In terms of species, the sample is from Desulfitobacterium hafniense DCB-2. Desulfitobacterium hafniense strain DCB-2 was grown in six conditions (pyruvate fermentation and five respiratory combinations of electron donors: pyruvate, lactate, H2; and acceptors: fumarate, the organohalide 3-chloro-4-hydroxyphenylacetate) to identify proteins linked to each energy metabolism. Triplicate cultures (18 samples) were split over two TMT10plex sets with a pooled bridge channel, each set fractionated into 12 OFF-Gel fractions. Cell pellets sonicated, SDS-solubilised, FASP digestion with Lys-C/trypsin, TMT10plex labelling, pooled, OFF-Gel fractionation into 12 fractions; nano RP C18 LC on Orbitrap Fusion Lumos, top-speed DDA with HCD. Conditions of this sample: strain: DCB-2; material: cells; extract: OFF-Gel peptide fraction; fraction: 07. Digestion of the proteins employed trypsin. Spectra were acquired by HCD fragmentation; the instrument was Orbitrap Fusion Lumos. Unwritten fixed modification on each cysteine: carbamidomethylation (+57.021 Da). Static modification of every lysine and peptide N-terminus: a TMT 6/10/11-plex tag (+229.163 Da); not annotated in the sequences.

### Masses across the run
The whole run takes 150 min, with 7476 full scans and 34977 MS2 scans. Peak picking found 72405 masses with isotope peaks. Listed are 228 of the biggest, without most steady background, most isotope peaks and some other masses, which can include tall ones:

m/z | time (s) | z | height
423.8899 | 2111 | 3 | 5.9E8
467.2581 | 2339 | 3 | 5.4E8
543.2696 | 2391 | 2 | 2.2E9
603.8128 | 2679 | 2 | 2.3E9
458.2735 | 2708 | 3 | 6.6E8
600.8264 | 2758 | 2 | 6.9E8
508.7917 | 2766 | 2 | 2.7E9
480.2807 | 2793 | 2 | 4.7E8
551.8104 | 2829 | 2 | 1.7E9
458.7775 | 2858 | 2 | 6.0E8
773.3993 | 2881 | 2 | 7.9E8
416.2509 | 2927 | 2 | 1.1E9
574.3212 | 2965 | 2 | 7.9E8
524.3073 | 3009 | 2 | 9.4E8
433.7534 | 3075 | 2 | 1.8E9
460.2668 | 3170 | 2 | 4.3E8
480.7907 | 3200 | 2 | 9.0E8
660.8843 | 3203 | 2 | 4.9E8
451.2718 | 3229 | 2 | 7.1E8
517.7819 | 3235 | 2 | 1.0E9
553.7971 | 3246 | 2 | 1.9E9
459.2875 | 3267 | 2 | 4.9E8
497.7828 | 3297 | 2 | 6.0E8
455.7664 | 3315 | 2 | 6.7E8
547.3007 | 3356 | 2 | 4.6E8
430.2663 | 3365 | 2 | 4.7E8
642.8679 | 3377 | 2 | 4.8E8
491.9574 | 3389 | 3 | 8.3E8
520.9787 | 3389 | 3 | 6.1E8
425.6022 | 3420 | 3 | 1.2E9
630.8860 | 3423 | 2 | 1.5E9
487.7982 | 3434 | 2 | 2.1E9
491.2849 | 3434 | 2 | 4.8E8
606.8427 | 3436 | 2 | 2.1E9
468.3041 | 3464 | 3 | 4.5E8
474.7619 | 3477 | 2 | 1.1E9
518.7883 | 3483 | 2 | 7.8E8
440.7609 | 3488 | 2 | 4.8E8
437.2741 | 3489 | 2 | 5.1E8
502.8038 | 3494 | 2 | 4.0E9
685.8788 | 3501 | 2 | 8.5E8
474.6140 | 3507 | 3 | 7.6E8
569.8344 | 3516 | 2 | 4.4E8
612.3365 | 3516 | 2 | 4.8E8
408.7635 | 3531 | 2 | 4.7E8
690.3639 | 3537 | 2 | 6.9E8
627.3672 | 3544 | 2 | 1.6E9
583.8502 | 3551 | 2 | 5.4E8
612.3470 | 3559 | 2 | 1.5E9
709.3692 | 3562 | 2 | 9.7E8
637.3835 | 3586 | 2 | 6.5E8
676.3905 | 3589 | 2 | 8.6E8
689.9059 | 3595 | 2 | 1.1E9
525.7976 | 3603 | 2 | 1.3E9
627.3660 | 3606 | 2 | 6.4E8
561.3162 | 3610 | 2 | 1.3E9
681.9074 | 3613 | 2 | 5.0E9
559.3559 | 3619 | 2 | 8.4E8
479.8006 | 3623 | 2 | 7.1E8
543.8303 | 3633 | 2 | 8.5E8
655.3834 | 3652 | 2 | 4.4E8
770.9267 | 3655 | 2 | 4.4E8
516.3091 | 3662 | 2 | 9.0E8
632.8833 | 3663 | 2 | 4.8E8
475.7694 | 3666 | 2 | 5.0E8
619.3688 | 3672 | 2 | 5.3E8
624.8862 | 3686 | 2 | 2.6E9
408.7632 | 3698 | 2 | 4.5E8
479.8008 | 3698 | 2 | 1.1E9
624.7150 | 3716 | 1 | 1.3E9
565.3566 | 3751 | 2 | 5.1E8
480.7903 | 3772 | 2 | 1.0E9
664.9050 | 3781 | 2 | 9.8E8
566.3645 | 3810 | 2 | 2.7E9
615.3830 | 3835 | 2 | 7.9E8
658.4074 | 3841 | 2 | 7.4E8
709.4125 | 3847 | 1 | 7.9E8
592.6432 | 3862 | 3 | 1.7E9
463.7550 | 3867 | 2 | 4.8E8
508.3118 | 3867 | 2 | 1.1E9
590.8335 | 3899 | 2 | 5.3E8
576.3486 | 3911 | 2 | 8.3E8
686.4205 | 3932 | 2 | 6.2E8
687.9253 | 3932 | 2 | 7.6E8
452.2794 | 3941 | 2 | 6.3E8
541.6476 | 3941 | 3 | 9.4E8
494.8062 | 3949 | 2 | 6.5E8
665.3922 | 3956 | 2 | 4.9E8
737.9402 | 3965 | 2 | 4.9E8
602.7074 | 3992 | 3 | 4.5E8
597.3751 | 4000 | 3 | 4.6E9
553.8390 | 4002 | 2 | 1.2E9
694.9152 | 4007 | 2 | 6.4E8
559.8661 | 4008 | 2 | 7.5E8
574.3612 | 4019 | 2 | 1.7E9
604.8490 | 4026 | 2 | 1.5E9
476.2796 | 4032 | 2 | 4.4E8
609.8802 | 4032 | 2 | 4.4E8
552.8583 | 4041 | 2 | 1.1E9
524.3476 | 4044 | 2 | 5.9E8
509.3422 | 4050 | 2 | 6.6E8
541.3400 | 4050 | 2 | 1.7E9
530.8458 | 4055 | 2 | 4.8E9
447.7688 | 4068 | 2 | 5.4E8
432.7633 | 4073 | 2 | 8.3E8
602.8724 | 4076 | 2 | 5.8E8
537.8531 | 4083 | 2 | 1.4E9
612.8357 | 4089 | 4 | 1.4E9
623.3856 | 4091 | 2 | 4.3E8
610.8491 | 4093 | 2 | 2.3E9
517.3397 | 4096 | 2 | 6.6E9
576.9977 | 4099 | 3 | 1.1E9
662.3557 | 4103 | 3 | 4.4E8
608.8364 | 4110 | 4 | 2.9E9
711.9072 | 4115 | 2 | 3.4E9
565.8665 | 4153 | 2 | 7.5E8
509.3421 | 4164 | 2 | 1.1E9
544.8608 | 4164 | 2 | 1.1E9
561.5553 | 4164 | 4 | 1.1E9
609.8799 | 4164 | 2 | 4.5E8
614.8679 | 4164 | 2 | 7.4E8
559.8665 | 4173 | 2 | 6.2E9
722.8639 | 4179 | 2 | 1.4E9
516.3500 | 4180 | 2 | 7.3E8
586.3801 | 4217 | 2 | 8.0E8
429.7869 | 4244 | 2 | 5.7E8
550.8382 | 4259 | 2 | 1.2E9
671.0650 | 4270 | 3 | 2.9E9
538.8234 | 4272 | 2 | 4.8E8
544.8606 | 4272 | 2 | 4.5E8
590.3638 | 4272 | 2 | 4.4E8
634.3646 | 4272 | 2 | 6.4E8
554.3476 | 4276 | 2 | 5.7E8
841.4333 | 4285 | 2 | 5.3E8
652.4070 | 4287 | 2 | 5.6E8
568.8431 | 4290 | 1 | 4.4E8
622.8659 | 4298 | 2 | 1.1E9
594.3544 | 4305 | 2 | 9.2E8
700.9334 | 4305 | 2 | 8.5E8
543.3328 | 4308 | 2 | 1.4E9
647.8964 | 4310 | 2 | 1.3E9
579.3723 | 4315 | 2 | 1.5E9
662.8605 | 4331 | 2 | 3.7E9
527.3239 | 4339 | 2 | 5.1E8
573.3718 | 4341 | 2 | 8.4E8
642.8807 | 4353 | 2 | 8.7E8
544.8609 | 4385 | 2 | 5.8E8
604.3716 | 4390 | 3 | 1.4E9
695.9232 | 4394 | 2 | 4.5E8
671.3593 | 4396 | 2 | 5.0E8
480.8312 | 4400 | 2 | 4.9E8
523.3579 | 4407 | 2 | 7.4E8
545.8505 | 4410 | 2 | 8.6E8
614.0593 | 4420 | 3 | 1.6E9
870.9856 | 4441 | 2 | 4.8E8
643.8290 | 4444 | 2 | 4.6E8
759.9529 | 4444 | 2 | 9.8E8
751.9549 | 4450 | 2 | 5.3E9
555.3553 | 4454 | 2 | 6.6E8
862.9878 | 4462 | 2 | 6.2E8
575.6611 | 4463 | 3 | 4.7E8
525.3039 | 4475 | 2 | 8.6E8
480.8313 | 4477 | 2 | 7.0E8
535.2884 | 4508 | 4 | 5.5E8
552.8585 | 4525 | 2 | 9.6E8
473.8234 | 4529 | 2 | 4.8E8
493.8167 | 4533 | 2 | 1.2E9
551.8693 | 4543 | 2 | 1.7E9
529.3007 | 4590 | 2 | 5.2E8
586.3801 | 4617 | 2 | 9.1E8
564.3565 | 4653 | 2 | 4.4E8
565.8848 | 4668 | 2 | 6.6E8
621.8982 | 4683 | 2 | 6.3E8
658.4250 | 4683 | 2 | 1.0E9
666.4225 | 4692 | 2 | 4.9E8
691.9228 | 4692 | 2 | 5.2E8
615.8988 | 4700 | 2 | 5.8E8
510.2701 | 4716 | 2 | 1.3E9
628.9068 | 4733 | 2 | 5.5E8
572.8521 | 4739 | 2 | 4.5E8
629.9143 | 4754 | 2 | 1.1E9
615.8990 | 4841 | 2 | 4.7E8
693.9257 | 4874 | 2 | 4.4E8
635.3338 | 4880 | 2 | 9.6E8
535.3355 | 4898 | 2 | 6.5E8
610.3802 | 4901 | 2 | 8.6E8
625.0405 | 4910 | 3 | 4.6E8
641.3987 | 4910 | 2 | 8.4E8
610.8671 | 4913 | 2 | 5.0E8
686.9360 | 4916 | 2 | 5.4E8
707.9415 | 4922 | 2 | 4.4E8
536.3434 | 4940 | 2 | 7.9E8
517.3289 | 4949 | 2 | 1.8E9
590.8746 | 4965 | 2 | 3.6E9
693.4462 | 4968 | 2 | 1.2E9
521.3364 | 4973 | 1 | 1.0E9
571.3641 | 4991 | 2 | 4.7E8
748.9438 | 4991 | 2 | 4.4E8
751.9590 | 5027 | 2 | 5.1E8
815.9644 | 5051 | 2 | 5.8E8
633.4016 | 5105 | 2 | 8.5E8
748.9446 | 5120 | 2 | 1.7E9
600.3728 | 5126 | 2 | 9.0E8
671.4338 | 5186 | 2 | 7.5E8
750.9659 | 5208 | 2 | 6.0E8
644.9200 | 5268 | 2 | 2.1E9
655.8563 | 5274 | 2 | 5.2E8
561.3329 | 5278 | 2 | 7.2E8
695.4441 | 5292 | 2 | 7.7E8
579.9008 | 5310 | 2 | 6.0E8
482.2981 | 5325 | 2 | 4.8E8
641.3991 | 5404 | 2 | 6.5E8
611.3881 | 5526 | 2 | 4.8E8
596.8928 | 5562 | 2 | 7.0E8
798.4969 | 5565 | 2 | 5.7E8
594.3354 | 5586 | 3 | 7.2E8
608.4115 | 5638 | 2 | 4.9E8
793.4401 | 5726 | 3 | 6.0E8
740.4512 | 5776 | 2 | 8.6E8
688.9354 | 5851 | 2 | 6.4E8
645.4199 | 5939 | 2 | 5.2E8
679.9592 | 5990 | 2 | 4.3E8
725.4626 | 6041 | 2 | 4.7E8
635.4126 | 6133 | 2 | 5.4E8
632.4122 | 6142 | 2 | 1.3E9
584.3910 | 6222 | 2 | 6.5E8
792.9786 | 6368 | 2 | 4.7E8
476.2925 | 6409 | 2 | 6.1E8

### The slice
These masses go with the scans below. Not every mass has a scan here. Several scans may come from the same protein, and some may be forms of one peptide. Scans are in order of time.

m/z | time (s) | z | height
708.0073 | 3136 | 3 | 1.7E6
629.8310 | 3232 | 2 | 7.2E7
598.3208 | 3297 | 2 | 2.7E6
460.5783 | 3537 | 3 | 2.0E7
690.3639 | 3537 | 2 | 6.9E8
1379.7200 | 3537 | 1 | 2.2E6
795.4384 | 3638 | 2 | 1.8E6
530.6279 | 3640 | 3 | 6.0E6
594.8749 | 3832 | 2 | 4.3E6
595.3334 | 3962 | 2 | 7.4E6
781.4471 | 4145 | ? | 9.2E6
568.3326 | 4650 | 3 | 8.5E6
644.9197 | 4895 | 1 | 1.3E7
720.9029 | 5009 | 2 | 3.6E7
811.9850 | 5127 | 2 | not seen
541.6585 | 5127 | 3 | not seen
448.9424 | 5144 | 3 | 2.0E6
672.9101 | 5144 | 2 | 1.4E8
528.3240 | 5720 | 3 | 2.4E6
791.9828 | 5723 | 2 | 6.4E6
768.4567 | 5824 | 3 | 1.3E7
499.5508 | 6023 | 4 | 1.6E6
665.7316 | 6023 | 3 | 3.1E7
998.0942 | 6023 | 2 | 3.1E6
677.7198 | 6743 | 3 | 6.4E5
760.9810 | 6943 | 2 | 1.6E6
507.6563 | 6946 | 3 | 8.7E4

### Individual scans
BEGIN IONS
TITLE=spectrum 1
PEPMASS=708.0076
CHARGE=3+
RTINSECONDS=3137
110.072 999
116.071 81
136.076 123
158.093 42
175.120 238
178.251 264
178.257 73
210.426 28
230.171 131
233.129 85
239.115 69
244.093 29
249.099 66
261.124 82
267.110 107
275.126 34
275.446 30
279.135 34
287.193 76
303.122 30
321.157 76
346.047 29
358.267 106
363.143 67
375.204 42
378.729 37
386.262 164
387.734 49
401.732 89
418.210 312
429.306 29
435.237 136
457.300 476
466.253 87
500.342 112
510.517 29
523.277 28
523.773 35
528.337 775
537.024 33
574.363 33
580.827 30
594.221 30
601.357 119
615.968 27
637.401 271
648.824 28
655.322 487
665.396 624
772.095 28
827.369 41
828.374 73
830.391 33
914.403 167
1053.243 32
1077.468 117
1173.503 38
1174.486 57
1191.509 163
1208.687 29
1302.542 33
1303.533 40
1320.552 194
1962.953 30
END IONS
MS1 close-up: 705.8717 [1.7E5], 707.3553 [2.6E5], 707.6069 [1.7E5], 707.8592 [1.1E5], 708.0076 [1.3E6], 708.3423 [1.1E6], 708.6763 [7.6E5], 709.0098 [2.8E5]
Explained peaks: 110.072 (imm H), 528.337 (b_4), 665.396 (b_5), 655.322 (y_5), 457.300 (b_3), 418.210 (y_3-NH3), 637.401 (a_5), 175.120 (y_1), 1320.552 (y_11), 914.403 (y_8), 386.262 (b_2), 1191.509 (y_10), 435.237 (y_3), 230.171 (tag ion), 136.076 (imm Y), 1077.468 (y_9), 500.342 (a_4), 267.110 (int(HE)), 358.267 (a_2), 401.732 (b_6 2+), 466.253 (b_7 2+), 233.129 (int(YP-CO)), 261.124 (int(YP)), 321.157 (y_2-NH3), 287.193 (b_1), 239.115 (int(HE-CO)), 249.099 (int(HE-H2O)), 1174.486 (y_10-NH3), 158.093 (y_1-NH3), 827.369 (y_7), 1303.533 (y_11-NH3), 1173.503 (y_10-H2O), 523.773 (b_8 2+ isotope), 275.126 (int(HH)), 1302.542 (y_11-H2O), 429.306 (a_3), 244.093 (int(EN)), 523.277 (b_8 2+)
Peptide matches:
#1 GVAAHHENYSGDGYPYR, 99%

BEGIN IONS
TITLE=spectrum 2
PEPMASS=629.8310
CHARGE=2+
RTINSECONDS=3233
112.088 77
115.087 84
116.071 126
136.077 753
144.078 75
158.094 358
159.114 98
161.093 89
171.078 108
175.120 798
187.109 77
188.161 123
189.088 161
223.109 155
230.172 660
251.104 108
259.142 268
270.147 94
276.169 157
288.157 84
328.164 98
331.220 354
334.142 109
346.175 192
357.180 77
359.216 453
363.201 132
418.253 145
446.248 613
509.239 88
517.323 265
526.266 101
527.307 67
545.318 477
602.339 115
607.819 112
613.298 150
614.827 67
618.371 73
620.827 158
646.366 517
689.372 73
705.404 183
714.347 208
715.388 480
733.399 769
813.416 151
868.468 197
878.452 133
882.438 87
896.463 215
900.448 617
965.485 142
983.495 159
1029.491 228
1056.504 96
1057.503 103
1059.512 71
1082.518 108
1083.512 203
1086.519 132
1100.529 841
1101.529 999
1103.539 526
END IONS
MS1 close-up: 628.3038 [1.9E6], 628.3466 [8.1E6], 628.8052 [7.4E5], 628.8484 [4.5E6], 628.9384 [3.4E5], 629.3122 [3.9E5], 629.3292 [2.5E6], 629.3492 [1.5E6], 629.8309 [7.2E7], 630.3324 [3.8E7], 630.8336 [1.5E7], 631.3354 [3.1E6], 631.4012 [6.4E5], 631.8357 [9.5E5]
Explained peaks: 175.120 (y_1), 733.399 (b_5), 136.077 (imm Y), 230.172 (tag ion), 900.448 (y_8), 446.248 (b_2), 646.366 (b_4), 715.388 (b_5-H2O), 545.318 (b_3), 359.216 (b_1), 158.094 (y_1-NH3), 331.220 (a_1), 259.142 (y_2-NH3), 517.323 (a_3), 896.463 (b_6), 714.347 (y_6), 868.468 (a_6), 346.175 (y_3-NH3), 705.404 (a_5), 189.088 (int(TS)), 983.495 (b_7), 620.827 (p-H2O 2+), 276.169 (y_2), 223.109 (int(SY-CO)), 813.416 (y_7), 613.298 (y_5), 418.253 (a_2), 965.485 (b_7-H2O), 878.452 (b_6-H2O), 363.201 (y_3), 171.078 (int(TS-H2O)), 251.104 (int(SY)), 526.266 (y_4), 159.114 (int(SV-CO)), 270.147 (int(SVT-H2O)), 161.093 (int(TS-CO)), 509.239 (y_4-NH3), 882.438 (y_8-H2O), 288.157 (int(SVT)), 112.088 (imm R-NH3), 187.109 (int(SV)), 618.371 (a_4), 527.307 (b_3-H2O)
Peptide matches:
#1 ESVTSYSTR, 99%

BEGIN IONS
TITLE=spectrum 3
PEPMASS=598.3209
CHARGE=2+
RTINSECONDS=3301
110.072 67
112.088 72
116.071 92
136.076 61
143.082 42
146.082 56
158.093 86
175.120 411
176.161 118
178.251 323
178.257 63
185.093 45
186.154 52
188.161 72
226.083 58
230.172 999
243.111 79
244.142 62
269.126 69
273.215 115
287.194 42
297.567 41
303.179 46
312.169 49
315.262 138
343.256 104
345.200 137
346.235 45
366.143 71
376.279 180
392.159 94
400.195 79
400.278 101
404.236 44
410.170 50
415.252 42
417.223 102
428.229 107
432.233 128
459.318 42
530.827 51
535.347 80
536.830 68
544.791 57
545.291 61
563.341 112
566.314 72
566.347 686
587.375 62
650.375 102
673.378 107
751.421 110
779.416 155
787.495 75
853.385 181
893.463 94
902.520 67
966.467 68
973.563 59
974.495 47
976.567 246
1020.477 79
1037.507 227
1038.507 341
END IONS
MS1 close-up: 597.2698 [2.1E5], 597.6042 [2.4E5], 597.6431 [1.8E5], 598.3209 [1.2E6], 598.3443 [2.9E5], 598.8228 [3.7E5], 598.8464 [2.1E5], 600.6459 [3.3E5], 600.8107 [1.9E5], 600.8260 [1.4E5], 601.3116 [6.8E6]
Explained peaks: 230.172 (tag ion), 175.120 (y_1), 853.385 (y_7), 779.416 (b_5), 315.262 (a_1), 563.341 (b_3), 751.421 (a_5), 343.256 (b_1), 650.375 (b_4), 417.223 (y_3), 400.278 (b_2), 893.463 (b_6), 158.093 (y_1-NH3), 535.347 (a_3), 400.195 (y_3-NH3), 112.088 (imm R-NH3), 136.076 (imm Y), 303.179 (y_2)
Peptide matches:
#1 IGYSENQR, 99%

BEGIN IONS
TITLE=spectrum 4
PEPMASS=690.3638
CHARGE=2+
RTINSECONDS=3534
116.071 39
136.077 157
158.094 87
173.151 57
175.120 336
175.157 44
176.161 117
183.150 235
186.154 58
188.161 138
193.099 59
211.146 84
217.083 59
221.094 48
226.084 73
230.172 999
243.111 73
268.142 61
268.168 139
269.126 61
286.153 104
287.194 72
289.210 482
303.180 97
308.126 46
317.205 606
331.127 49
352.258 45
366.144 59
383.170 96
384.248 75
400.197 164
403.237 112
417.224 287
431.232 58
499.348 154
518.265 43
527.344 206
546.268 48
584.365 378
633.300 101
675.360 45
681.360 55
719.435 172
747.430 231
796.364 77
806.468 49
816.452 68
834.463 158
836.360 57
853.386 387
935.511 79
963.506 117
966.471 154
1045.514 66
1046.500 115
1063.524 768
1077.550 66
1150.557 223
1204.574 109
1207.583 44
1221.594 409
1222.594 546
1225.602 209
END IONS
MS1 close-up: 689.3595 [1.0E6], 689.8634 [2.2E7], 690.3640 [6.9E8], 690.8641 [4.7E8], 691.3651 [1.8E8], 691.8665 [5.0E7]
Relative to scan 3, the neutral mass is about 184.09 Da heavier. Shared peaks include scan 3's y_1, y_2, y_3 and y_7. Shifted by that mass: that scan's b_1 to 527.344 (b_3 here), b_2 to 584.365 (b_4 here), b_3 to 747.430 (b_5 here), b_4 to 834.463 (b_6 here), b_5 to 963.506 (b_7 here).
Explained peaks: 230.172 (tag ion), 1063.524 (y_9), 317.205 (b_1), 289.210 (a_1), 853.386 (y_7), 584.365 (b_4), 175.120 (y_1), 417.224 (y_3), 183.150 (int(PI-CO)), 747.430 (b_5), 527.344 (b_3), 719.435 (a_5), 400.197 (y_3-NH3), 834.463 (b_6), 136.077 (imm Y), 966.471 (y_8), 499.348 (a_3), 268.168 (int(PIG)), 963.506 (b_7), 1046.500 (y_9-NH3), 286.153 (y_2-NH3), 633.300 (y_5), 303.180 (y_2), 158.094 (y_1-NH3), 211.146 (int(PI)), 935.511 (a_7), 796.364 (y_6), 243.111 (int(NQ)), 816.452 (b_6-H2O), 1045.514 (y_9-H2O), 1077.550 (b_8), 217.083 (int(SE)), 193.099 (int(GY-CO)), 431.232 (int(PIGY)), 836.360 (y_7-NH3), 681.360 (p-H2O 2+), 331.127 (int(SEN)), 806.468 (a_6), 546.268 (y_4), 221.094 (int(GY)), 308.126 (int(GYS)), 518.265 (int(PIGYS))
Peptide matches:
#1 SPIGYSENQR, 99%

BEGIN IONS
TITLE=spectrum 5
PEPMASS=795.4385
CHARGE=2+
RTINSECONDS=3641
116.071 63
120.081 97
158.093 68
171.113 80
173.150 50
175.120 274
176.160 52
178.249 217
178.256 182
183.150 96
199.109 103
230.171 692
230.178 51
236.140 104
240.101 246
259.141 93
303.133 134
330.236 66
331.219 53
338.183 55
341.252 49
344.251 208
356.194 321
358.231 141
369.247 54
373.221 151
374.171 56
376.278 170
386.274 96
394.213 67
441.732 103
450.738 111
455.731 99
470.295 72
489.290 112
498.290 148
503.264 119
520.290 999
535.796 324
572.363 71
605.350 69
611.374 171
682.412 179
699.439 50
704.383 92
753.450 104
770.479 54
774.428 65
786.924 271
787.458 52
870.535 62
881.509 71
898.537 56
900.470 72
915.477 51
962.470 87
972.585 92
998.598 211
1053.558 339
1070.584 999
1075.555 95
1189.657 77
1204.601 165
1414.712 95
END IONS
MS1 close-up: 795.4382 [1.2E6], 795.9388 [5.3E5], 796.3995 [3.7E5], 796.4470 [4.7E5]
Explained peaks: 520.290 (y_4), 1070.584 (b_8), 230.171 (tag ion), 1053.558 (b_8-NH3), 535.796 (b_8 2+), 356.194 (y_3-NH3), 175.120 (y_1), 786.924 (p-NH3 2+), 682.412 (b_4-NH3), 611.374 (b_3-NH3), 1204.601 (y_11), 373.221 (y_3), 498.290 (b_2-NH3), 503.264 (y_4-NH3), 753.450 (b_5-NH3), 199.109 (int(PT)), 120.081 (imm F), 386.274 (b_1), 1075.555 (y_10), 259.141 (y_2-NH3), 962.470 (y_9), 171.113 (int(PT-CO)), 881.509 (b_6-NH3), 158.093 (y_1-NH3), 870.535 (a_6), 898.537 (b_6), 770.479 (b_5), 699.439 (b_4)
Peptide matches:
#1 REIAAQGDFPTR, 99%

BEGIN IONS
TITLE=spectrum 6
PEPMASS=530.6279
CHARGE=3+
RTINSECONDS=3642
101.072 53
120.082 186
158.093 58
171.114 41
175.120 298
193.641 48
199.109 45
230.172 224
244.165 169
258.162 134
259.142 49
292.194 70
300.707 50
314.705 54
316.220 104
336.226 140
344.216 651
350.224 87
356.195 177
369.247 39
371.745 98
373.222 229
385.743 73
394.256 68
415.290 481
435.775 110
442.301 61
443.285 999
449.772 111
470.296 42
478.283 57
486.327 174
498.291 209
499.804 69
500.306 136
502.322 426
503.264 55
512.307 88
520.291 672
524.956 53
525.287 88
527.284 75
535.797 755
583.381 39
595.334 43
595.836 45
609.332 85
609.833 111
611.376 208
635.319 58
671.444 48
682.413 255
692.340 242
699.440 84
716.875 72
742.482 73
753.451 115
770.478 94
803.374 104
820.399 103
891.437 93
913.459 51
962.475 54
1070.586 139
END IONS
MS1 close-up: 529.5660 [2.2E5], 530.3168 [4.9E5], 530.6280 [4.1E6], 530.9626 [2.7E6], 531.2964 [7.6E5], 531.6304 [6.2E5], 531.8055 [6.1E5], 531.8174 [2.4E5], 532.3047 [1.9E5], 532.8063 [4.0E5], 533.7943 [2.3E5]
Same neutral mass as scan 5, at another charge and at about the same time. The peaks in common include that scan's b_4, b_5, b_8, b_8 2+, y_1, y_3, y_4 and y_9.
Explained peaks: 535.797 (b_8 2+), 520.291 (y_4), 175.120 (y_1), 682.413 (b_4-NH3), 692.340 (y_6), 373.222 (y_3), 230.172 (tag ion), 498.291 (b_2-NH3), 611.376 (b_3-NH3), 120.082 (imm F), 356.195 (y_3-NH3), 1070.586 (b_8), 258.162 (b_2 2+), 753.451 (b_5-NH3), 449.772 (b_6 2+), 609.833 (b_9 2+ isotope), 803.374 (y_7-NH3), 820.399 (y_7), 770.478 (b_5), 891.437 (y_8), 525.287 (p-NH3 3+ isotope), 350.224 (b_4 2+), 609.332 (b_9 2+), 699.440 (b_4), 527.284 (b_8-NH3 2+), 385.743 (b_5 2+), 742.482 (a_5), 158.093 (y_1-NH3), 635.319 (y_5), 478.283 (b_7 2+), 503.264 (y_4-NH3), 314.705 (b_3 2+), 962.475 (y_9), 524.956 (p-NH3 3+), 101.072 (imm Q), 259.142 (y_2-NH3), 671.444 (a_4), 193.641 (b_1 2+), 199.109 (int(PT)), 171.114 (int(PT-CO))
Peptide matches:
#1 REIAAQGDFPTR, 99%

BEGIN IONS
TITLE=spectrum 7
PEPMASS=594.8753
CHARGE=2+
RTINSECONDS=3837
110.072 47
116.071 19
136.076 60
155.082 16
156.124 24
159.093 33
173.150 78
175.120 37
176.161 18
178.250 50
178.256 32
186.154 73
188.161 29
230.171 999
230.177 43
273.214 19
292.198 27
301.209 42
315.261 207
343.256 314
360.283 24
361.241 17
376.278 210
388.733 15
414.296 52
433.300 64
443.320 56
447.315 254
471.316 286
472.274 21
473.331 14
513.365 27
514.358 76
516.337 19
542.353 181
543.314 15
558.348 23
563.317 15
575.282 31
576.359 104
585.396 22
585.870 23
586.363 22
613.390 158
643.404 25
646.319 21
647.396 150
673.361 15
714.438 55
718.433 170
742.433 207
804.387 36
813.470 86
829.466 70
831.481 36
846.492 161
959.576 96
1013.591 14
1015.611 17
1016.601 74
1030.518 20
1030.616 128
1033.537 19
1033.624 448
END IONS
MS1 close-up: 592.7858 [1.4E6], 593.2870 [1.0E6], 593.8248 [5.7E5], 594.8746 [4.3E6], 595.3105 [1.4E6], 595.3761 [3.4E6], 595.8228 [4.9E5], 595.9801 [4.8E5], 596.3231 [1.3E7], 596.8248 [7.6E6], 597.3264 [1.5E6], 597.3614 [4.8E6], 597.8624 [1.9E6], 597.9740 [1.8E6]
Explained peaks: 230.171 (tag ion), 343.256 (b_1), 471.316 (b_2), 447.315 (y_2), 376.278 (y_1), 742.433 (b_5), 315.261 (a_1), 542.353 (b_3), 718.433 (y_5), 846.492 (y_6), 613.390 (b_4), 647.396 (y_4), 576.359 (y_3), 813.470 (b_6), 514.358 (a_3), 829.466 (y_6-NH3), 443.320 (a_2), 714.438 (a_5), 585.870 (p-H2O 2+), 558.348 (y_3-H2O), 586.363 (p-NH3 2+), 585.396 (a_4)
Peptide matches:
#1 LQAAEAK, 85%

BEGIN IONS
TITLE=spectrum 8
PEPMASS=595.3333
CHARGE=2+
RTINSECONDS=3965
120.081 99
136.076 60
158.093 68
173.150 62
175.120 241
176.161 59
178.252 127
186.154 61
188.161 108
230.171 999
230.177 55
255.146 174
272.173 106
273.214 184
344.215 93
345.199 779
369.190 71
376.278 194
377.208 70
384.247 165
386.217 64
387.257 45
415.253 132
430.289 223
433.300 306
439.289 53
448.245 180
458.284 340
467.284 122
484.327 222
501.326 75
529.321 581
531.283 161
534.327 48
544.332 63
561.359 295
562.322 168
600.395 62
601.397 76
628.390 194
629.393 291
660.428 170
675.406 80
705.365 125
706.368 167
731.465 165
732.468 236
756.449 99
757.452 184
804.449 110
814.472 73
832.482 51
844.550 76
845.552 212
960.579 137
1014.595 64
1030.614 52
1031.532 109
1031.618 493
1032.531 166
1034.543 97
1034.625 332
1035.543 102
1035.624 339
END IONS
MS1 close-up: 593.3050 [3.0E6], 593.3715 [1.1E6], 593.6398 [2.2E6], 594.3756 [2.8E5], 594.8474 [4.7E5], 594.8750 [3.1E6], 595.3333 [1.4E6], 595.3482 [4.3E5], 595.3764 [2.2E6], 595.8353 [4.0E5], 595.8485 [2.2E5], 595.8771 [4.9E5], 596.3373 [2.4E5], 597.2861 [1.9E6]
Explained peaks: 230.171 (tag ion), 175.120 (y_1), 255.146 (y_2-NH3), 562.322 (b_3), 415.253 (b_2), 804.449 (b_5), 272.173 (y_2), 120.081 (imm F), 344.215 (b_1), 675.406 (b_4), 369.190 (y_3-NH3), 158.093 (y_1-NH3), 386.217 (y_3), 534.327 (a_3), 387.257 (a_2)
Peptide matches:
#1 NAFIENPR, 90%

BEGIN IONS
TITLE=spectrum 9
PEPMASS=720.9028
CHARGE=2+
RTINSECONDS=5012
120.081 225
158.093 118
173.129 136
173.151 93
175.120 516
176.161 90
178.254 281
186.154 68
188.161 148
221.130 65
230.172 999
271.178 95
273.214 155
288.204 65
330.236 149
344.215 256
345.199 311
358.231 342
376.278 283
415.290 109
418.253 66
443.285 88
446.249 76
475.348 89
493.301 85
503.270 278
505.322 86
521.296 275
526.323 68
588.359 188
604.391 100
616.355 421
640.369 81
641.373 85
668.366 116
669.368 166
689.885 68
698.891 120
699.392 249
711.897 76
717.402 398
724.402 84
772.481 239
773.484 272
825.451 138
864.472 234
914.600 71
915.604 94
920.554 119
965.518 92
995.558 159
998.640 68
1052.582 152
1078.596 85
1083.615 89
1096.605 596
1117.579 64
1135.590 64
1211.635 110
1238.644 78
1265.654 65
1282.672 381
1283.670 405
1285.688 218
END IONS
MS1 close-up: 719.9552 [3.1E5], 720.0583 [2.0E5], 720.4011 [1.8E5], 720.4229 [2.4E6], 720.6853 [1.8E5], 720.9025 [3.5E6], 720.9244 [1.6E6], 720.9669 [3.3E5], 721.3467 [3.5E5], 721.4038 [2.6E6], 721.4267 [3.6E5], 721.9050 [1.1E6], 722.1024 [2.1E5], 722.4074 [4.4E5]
Explained peaks: 230.172 (tag ion), 1096.605 (y_10), 175.120 (y_1), 616.355 (b_4), 717.402 (b_5), 345.199 (b_1), 503.270 (b_3), 699.392 (b_5-H2O), 864.472 (b_6), 120.081 (imm F), 588.359 (a_4), 995.558 (y_9), 825.451 (y_7), 158.093 (y_1-NH3), 271.178 (y_2-NH3), 965.518 (b_7), 1078.596 (y_10-H2O), 724.402 (y_6), 446.249 (b_2), 711.897 (p-H2O 2+), 418.253 (a_2), 288.204 (y_2), 1135.590 (b_9-H2O)
Peptide matches:
#1 DTGITFTTSIR, 99%

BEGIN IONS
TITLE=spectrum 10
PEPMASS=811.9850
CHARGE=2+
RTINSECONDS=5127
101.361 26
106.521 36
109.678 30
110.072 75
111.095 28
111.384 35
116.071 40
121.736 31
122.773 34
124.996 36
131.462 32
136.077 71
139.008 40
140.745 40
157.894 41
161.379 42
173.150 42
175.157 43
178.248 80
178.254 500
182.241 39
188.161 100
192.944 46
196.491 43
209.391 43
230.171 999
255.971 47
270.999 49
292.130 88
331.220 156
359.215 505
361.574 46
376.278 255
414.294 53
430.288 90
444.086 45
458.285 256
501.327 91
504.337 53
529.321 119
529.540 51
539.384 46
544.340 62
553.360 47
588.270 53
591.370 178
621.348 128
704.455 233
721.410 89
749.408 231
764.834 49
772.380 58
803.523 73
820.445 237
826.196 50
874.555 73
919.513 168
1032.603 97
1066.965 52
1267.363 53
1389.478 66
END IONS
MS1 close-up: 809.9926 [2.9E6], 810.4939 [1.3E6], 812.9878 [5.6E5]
Explained peaks: 230.171 (tag ion), 359.215 (b_1), 458.285 (b_2), 376.278 (y_1), 820.445 (b_5), 704.455 (y_4), 749.408 (b_4), 591.370 (y_3), 919.513 (b_6), 331.220 (a_1), 621.348 (b_3), 1032.603 (b_7), 430.288 (a_2), 721.410 (a_4), 292.130 (int(YQ)), 874.555 (y_6), 803.523 (y_5), 136.077 (imm Y), 504.337 (y_2)
Peptide matches:
#1 EVYQAVLSQK, 99%

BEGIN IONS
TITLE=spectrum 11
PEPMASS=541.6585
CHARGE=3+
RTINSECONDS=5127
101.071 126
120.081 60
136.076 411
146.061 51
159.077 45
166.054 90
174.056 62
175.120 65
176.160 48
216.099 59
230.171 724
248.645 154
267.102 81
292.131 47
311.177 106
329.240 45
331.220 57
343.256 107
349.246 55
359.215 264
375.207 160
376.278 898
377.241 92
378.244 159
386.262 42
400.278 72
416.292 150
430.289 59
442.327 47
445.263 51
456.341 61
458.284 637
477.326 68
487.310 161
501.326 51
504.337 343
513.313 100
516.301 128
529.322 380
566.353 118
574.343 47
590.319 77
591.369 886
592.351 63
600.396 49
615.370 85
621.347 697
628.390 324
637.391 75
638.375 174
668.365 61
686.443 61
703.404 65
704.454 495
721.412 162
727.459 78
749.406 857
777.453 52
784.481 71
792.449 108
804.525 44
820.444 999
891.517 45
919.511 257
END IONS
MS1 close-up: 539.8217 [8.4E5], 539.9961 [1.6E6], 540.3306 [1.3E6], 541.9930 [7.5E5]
Same neutral mass as scan 10, at another charge and at about the same time. Recurring here: that scan's b_3, b_4, b_5, b_6, y_1, y_2, y_3 and y_4.
Explained peaks: 820.444 (b_5), 376.278 (y_1), 591.369 (y_3), 749.406 (b_4), 230.171 (tag ion), 621.347 (b_3), 458.284 (b_2), 704.454 (y_4), 136.076 (imm Y), 504.337 (y_2), 359.215 (b_1), 919.511 (b_6), 721.412 (a_4), 487.310 (y_2-NH3), 101.071 (imm Q), 792.449 (a_5), 686.443 (y_4-H2O), 430.289 (a_2), 216.099 (int(SQ)), 331.220 (a_1), 292.131 (int(YQ)), 574.343 (y_3-NH3), 891.517 (a_6)
Peptide matches:
#1 EVYQAVLSQK, 99%

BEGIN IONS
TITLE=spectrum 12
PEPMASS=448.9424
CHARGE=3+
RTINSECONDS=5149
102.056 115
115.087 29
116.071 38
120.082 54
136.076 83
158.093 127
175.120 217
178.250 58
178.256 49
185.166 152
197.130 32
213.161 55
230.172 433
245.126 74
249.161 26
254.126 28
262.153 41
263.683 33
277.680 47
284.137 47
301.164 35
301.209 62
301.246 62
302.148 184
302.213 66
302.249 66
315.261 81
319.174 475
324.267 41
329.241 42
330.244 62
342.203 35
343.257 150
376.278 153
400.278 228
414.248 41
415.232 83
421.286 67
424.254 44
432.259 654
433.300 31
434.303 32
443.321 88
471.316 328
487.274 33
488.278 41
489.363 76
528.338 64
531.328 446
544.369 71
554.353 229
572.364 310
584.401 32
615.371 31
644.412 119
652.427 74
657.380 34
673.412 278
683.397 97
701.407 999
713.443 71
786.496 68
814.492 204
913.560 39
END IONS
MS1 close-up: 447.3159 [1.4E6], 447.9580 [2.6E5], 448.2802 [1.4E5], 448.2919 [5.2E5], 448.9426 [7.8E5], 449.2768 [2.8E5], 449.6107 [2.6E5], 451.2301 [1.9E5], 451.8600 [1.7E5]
Explained peaks: 701.407 (b_5), 432.259 (y_4), 319.174 (y_3), 531.328 (y_5), 230.172 (tag ion), 471.316 (b_3), 572.364 (b_4), 673.412 (a_5), 554.353 (b_4-H2O), 400.278 (b_2), 175.120 (y_1), 814.492 (b_6), 302.148 (y_3-NH3), 185.166 (int(IV-CO)), 343.257 (b_1), 158.093 (y_1-NH3), 644.412 (y_6), 102.056 (imm E), 683.397 (b_5-H2O), 443.321 (a_3), 415.232 (y_4-NH3), 315.261 (a_1), 245.126 (y_2-NH3), 544.369 (a_4), 786.496 (a_6), 213.161 (int(IV)), 262.153 (y_2), 414.248 (y_4-H2O), 913.560 (b_7), 301.164 (y_3-H2O), 342.203 (int(EIV))
Peptide matches:
#1 IGATEIVIGSR, 99%

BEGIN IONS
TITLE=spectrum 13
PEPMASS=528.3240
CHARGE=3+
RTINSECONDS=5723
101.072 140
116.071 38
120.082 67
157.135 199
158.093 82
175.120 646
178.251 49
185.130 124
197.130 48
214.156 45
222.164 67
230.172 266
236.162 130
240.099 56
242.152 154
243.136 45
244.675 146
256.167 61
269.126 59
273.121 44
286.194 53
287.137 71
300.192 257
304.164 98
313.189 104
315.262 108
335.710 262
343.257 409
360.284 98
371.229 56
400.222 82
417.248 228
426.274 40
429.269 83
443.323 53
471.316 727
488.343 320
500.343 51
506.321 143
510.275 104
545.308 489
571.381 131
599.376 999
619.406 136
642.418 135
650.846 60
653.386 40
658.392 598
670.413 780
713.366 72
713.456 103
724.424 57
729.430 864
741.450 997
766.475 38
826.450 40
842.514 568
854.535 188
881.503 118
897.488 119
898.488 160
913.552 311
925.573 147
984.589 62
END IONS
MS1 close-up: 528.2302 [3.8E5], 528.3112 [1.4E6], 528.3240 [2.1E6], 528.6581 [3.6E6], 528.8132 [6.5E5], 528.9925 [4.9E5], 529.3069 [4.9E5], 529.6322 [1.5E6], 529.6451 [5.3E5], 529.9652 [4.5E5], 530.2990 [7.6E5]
Explained peaks: 599.376 (b_3), 741.450 (b_5), 729.430 (y_6), 670.413 (b_4), 471.316 (b_2), 175.120 (y_1), 658.392 (y_5), 842.514 (y_7), 545.308 (y_4), 343.257 (b_1), 913.552 (y_8), 230.172 (tag ion), 417.248 (y_3), 157.135 (int(AL-CO)), 854.535 (b_6), 242.152 (int(IQ)), 925.573 (b_7), 101.072 (imm Q), 642.418 (a_4), 571.381 (a_3), 185.130 (int(AL)), 315.262 (a_1), 313.189 (int(AIQ)), 713.456 (a_5), 304.164 (y_2), 400.222 (y_3-NH3), 158.093 (y_1-NH3), 287.137 (y_2-NH3), 984.589 (y_9), 256.167 (int(AAL)), 724.424 (b_5-NH3), 443.323 (a_2), 243.136 (int(LE)), 214.156 (int(IQ-CO)), 426.274 (int(LAIQ)), 653.386 (b_4-NH3)
Peptide matches:
#1 LQQAALAIQLER, 99%

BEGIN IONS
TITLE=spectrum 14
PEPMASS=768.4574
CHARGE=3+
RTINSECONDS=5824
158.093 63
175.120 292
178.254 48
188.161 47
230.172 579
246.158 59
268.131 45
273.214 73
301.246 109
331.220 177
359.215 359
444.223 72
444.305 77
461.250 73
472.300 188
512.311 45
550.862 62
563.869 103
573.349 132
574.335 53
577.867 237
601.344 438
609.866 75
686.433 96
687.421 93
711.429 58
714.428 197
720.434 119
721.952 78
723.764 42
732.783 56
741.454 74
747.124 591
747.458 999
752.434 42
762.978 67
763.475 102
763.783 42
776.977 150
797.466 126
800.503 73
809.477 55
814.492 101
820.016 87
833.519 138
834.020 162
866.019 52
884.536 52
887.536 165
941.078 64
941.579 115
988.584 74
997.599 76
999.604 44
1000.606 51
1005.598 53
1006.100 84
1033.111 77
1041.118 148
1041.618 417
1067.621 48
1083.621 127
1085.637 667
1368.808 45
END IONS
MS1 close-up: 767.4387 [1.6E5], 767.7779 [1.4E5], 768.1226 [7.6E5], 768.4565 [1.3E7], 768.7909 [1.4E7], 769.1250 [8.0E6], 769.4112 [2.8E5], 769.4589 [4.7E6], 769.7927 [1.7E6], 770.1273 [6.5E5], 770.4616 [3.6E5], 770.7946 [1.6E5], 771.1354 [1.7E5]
Explained peaks: 747.458 (p-CH4SO 3+ isotope), 1085.637 (y_10), 747.124 (p-CH4SO 3+), 230.172 (tag ion), 601.344 (b_3), 359.215 (b_1), 175.120 (y_1), 714.428 (b_4), 472.300 (b_2), 331.220 (a_1), 887.536 (y_8), 573.349 (a_3), 797.466 (b_5-CH4SO), 686.433 (a_4), 687.421 (y_6), 721.952 (y_11 2+), 444.305 (a_2), 609.866 (b_6 2+), 988.584 (y_9), 461.250 (y_4), 800.503 (y_7), 444.223 (y_4-NH3), 158.093 (y_1-NH3), 246.158 (y_2), 574.335 (y_5), 1067.621 (y_10-H2O), 512.311 (int(PTSIL)), 752.434 (b_9 2+)
Peptide matches:
#1 ELELM[+15.9949]KPTSILINTAR, 99%

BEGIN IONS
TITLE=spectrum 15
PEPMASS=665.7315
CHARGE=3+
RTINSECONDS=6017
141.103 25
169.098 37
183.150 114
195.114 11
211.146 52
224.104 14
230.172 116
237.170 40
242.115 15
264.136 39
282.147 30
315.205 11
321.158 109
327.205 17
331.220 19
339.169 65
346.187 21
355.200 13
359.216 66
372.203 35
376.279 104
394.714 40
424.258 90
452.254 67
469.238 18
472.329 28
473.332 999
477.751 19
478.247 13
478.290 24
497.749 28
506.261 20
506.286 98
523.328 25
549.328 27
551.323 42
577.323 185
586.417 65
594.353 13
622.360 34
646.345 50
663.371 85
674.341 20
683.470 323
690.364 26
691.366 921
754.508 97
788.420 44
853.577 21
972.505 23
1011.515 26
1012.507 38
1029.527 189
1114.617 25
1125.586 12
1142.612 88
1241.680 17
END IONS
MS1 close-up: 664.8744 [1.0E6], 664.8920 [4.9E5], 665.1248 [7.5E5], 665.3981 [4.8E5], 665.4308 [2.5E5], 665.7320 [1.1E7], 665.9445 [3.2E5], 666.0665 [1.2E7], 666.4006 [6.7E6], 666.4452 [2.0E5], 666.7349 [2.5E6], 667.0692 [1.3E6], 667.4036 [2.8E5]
Explained peaks: 473.332 (y_2), 691.366 (b_4), 683.470 (y_4), 1029.527 (b_8), 577.323 (b_3), 230.172 (tag ion), 183.150 (int(PL-CO)), 376.279 (y_1), 506.286 (b_2), 754.508 (y_5), 1142.612 (b_9), 663.371 (a_4), 452.254 (int(PPSGL)), 359.216 (b_1), 339.169 (int(PPSG)), 586.417 (y_3), 211.146 (int(PL)), 788.420 (b_5), 551.323 (int(PPSGLV)), 237.170 (y_2 2+), 264.136 (int(PPS-H2O)), 1012.507 (b_8-NH3), 169.098 (int(AP)), 282.147 (int(PPS)), 549.328 (a_3), 1011.515 (b_8-H2O), 1114.617 (a_9), 141.103 (int(AP-CO)), 478.290 (a_2), 972.505 (b_7), 853.577 (y_6), 674.341 (b_4-NH3), 331.220 (a_1), 1241.680 (b_10), 242.115 (int(PSG)), 224.104 (int(PSG-H2O)), 355.200 (int(PSGL)), 1125.586 (b_9-NH3), 195.114 (int(PP))
Peptide matches:
#1 EFANPPSGLVAPLPK, 99%

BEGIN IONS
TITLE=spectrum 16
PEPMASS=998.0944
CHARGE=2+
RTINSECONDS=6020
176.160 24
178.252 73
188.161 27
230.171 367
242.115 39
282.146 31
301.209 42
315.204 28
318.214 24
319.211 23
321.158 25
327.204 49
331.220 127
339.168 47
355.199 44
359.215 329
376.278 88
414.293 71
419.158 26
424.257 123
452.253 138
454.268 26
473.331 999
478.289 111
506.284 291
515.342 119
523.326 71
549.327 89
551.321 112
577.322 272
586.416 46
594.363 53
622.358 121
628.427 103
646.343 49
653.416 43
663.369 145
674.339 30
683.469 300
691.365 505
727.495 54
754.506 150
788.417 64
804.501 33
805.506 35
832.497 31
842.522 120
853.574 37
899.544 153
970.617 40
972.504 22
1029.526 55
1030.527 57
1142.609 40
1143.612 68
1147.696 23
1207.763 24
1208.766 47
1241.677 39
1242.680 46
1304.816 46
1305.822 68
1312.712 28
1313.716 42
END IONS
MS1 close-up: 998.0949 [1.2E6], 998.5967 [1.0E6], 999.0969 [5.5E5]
The same neutral mass as scan 15, in a different charge state and at about the same time. Shared peaks include that scan's b_9, b_10, y_1, y_2, y_3, y_4, y_5 and y_6.
Explained peaks: 473.331 (y_2), 691.365 (b_4), 230.171 (tag ion), 359.215 (b_1), 683.469 (y_4), 506.284 (b_2), 577.322 (b_3), 754.506 (y_5), 663.369 (a_4), 452.253 (int(PPSGL)), 331.220 (a_1), 551.321 (int(PPSGLV)), 478.289 (a_2), 549.327 (a_3), 376.278 (y_1), 1305.822 (y_11 isotope), 788.417 (b_5), 1030.527 (b_8 isotope), 1029.526 (b_8), 339.168 (int(PPSG)), 1242.680 (b_10 isotope), 1304.816 (y_11), 586.416 (y_3), 355.199 (int(PSGL)), 1313.716 (b_11 isotope), 1142.609 (b_9), 1241.677 (b_10), 242.115 (int(PSG)), 853.574 (y_6), 282.146 (int(PPS)), 674.339 (b_4-NH3), 1312.712 (b_11), 454.268 (int(PSGLV)), 1207.763 (y_10), 972.504 (b_7)
Peptide matches:
#1 EFANPPSGLVAPLPK, 99%

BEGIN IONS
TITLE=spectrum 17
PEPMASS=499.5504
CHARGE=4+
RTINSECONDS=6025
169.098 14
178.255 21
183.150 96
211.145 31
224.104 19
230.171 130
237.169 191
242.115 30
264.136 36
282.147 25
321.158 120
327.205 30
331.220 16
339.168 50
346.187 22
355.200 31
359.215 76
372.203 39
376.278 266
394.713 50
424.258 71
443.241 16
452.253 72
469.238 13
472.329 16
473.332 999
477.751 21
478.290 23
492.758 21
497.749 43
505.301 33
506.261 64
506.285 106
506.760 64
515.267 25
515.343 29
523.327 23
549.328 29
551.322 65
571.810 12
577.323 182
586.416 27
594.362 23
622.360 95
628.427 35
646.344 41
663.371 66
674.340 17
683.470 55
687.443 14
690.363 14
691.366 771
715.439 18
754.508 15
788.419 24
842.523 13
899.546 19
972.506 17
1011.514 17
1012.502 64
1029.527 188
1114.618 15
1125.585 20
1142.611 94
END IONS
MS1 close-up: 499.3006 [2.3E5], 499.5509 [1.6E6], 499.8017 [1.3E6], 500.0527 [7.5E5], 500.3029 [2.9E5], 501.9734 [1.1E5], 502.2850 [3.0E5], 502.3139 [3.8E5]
The same neutral mass as scan 15, in a different charge state and at about the same time. Recurring here: scan 15's b_8, b_9, y_1, y_2, y_2 2+, y_3, y_4 and y_5.
Explained peaks: 473.332 (y_2), 691.366 (b_4), 376.278 (y_1), 237.169 (y_2 2+), 1029.527 (b_8), 577.323 (b_3), 230.171 (tag ion), 506.285 (b_2), 183.150 (int(PL-CO)), 1142.611 (b_9), 359.215 (b_1), 452.253 (int(PPSGL)), 663.371 (a_4), 551.322 (int(PPSGLV)), 1012.502 (b_8-NH3), 683.470 (y_4), 339.168 (int(PPSG)), 264.136 (int(PPS-H2O)), 211.145 (int(PL)), 355.200 (int(PSGL)), 242.115 (int(PSG)), 549.328 (a_3), 586.416 (y_3), 282.147 (int(PPS)), 788.419 (b_5), 478.290 (a_2), 1125.585 (b_9-NH3), 224.104 (int(PSG-H2O)), 674.340 (b_4-NH3), 972.506 (b_7), 1011.514 (b_8-H2O), 331.220 (a_1), 754.508 (y_5), 1114.618 (a_9), 169.098 (int(AP))
Peptide matches:
#1 EFANPPSGLVAPLPK, 99%

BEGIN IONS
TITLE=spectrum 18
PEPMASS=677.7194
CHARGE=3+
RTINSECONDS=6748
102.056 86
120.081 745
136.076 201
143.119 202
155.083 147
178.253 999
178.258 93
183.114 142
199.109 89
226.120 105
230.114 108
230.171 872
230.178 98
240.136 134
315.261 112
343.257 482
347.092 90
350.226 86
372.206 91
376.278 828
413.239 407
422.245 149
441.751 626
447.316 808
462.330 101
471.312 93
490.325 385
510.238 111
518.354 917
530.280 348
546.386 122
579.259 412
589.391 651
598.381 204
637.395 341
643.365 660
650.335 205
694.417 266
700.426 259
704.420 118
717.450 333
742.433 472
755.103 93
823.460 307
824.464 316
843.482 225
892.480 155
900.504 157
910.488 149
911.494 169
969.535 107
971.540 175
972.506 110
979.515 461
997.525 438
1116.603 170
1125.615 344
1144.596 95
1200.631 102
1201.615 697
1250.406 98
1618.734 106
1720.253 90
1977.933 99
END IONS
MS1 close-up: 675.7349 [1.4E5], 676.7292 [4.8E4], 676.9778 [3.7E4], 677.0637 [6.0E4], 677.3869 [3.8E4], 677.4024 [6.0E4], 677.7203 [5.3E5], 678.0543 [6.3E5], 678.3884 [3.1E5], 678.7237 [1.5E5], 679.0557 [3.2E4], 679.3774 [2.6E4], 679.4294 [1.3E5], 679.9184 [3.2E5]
Explained peaks: 518.354 (y_3), 230.171 (tag ion), 376.278 (y_1), 447.316 (y_2), 120.081 (imm F), 1201.615 (b_9), 589.391 (y_4), 343.257 (b_1), 979.515 (b_7-H2O), 997.525 (b_7), 490.325 (b_2), 637.395 (b_3), 717.450 (y_5), 824.464 (b_5 isotope), 823.460 (b_5), 694.417 (b_4), 700.426 (y_5-NH3), 1116.603 (a_8), 911.494 (b_6 isotope), 892.480 (b_6-H2O), 910.488 (b_6), 315.261 (a_1), 969.535 (a_7), 462.330 (a_2), 1144.596 (b_8), 102.056 (imm E)
Peptide matches:
#1 IFFGESSFGIQAAAK, 99%

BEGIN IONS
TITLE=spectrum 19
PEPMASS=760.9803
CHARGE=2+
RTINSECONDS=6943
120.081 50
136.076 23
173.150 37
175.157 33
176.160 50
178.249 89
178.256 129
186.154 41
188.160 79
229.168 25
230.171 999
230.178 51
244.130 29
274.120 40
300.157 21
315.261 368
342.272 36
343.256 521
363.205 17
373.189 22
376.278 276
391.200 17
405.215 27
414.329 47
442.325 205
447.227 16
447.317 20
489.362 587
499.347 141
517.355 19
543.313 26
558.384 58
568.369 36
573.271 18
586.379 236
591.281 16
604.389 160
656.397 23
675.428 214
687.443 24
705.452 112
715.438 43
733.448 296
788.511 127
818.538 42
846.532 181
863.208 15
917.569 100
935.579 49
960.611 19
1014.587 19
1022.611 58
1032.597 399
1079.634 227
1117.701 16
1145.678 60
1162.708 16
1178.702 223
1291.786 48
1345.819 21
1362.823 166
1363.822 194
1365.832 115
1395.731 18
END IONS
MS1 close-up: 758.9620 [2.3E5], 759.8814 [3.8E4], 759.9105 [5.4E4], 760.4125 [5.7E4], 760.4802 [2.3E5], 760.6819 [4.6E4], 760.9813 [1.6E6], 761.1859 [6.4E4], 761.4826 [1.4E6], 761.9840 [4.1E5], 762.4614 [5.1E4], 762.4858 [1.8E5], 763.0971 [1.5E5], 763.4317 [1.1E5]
Explained peaks: 230.171 (tag ion), 489.362 (y_2), 343.256 (b_1), 1032.597 (b_8), 315.261 (a_1), 733.448 (b_5), 376.278 (y_1), 586.379 (b_4), 1079.634 (y_8), 1178.702 (y_9), 675.428 (y_4), 442.325 (b_2), 846.532 (b_6), 604.389 (y_3), 499.347 (b_3), 788.511 (y_5), 705.452 (a_5), 917.569 (b_7), 1145.678 (b_9), 558.384 (a_4), 1022.611 (y_7), 120.081 (imm F), 935.579 (y_6), 414.329 (a_2), 715.438 (b_5-H2O), 818.538 (a_6), 568.369 (b_4-H2O), 244.130 (int(VGS)), 405.215 (int(GSFI)), 300.157 (int(IAD)), 1014.587 (b_8-H2O), 391.200 (int(VGSF)), 447.227 (int(FIAD))
Peptide matches:
#1 IVGSFIADLK, 99%

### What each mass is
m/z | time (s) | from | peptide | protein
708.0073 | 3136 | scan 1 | GVAAHHENYSGDGYPYR | Metal dependent phosphohydrolase (B8FT78)
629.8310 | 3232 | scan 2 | ESVTSYSTR | UspA domain protein (B8FXL6)
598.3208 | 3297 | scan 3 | IGYSENQR | rpmD
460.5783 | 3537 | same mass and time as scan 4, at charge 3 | SPIGYSENQR | rpmD
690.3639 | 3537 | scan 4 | SPIGYSENQR | rpmD
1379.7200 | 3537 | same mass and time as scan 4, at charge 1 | SPIGYSENQR | rpmD
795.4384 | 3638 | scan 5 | REIAAQGDFPTR | Penicillin-binding protein 1A (B8G0N4)
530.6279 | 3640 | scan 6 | REIAAQGDFPTR | Penicillin-binding protein 1A (B8G0N4)
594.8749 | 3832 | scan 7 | LQAAEAK | -
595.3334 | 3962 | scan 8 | NAFIENPR | Penicillin-binding protein 1A (B8G0N4)
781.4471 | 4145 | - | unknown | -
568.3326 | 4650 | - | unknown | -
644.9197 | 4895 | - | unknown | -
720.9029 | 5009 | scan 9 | DTGITFTTSIR | UspA domain protein (B8FXL6)
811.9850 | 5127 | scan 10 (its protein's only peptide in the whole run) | EVYQAVLSQK | rsmI (rests on one peptide)
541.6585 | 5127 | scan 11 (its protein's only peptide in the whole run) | EVYQAVLSQK | rsmI (rests on one peptide)
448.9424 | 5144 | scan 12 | IGATEIVIGSR | UspA domain protein (B8FXL6)
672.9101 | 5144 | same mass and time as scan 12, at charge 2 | IGATEIVIGSR | UspA domain protein (B8FXL6)
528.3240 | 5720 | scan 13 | LQQAALAIQLER | Penicillin-binding protein 1A (B8G0N4)
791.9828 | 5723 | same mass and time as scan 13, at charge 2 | LQQAALAIQLER | Penicillin-binding protein 1A (B8G0N4)
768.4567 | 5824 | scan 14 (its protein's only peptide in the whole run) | ELELM[+15.9949]KPTSILINTAR | Glyoxylate/hydroxypyruvate reductase B (B8FXC5) (rests on one peptide)
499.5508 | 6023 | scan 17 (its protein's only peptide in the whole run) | EFANPPSGLVAPLPK | Spore germination protein-like protein (B8FTY3) (rests on one peptide)
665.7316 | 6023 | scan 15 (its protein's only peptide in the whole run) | EFANPPSGLVAPLPK | Spore germination protein-like protein (B8FTY3) (rests on one peptide)
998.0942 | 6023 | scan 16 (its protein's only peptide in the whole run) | EFANPPSGLVAPLPK | Spore germination protein-like protein (B8FTY3) (rests on one peptide)
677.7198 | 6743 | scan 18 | IFFGESSFGIQAAAK | Penicillin-binding protein 1A (B8G0N4)
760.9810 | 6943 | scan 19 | IVGSFIADLK | Penicillin-binding protein 1A (B8G0N4)
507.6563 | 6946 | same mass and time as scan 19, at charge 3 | IVGSFIADLK | Penicillin-binding protein 1A (B8G0N4)

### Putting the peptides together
- Scans 2, 9 and 12: 3 peptides of UspA domain protein (Dhaf_4616, B8FXL6). These scans cover residues 40-48, 77-87 and 102-112 of its 141 residues.
- Scans 3 and 4: 2 peptides of Large ribosomal subunit protein uL30 (rpmD, B8G1Y4). These scans cover residues 10-19 of its 60 residues.
- Scans 5, 6, 8, 13, 18 and 19: 5 peptides of Penicillin-binding protein 1A (Dhaf_0235, B8G0N4). These scans cover residues 120-129, 147-154, 162-173, 188-202 and 691-702 of its 880 residues.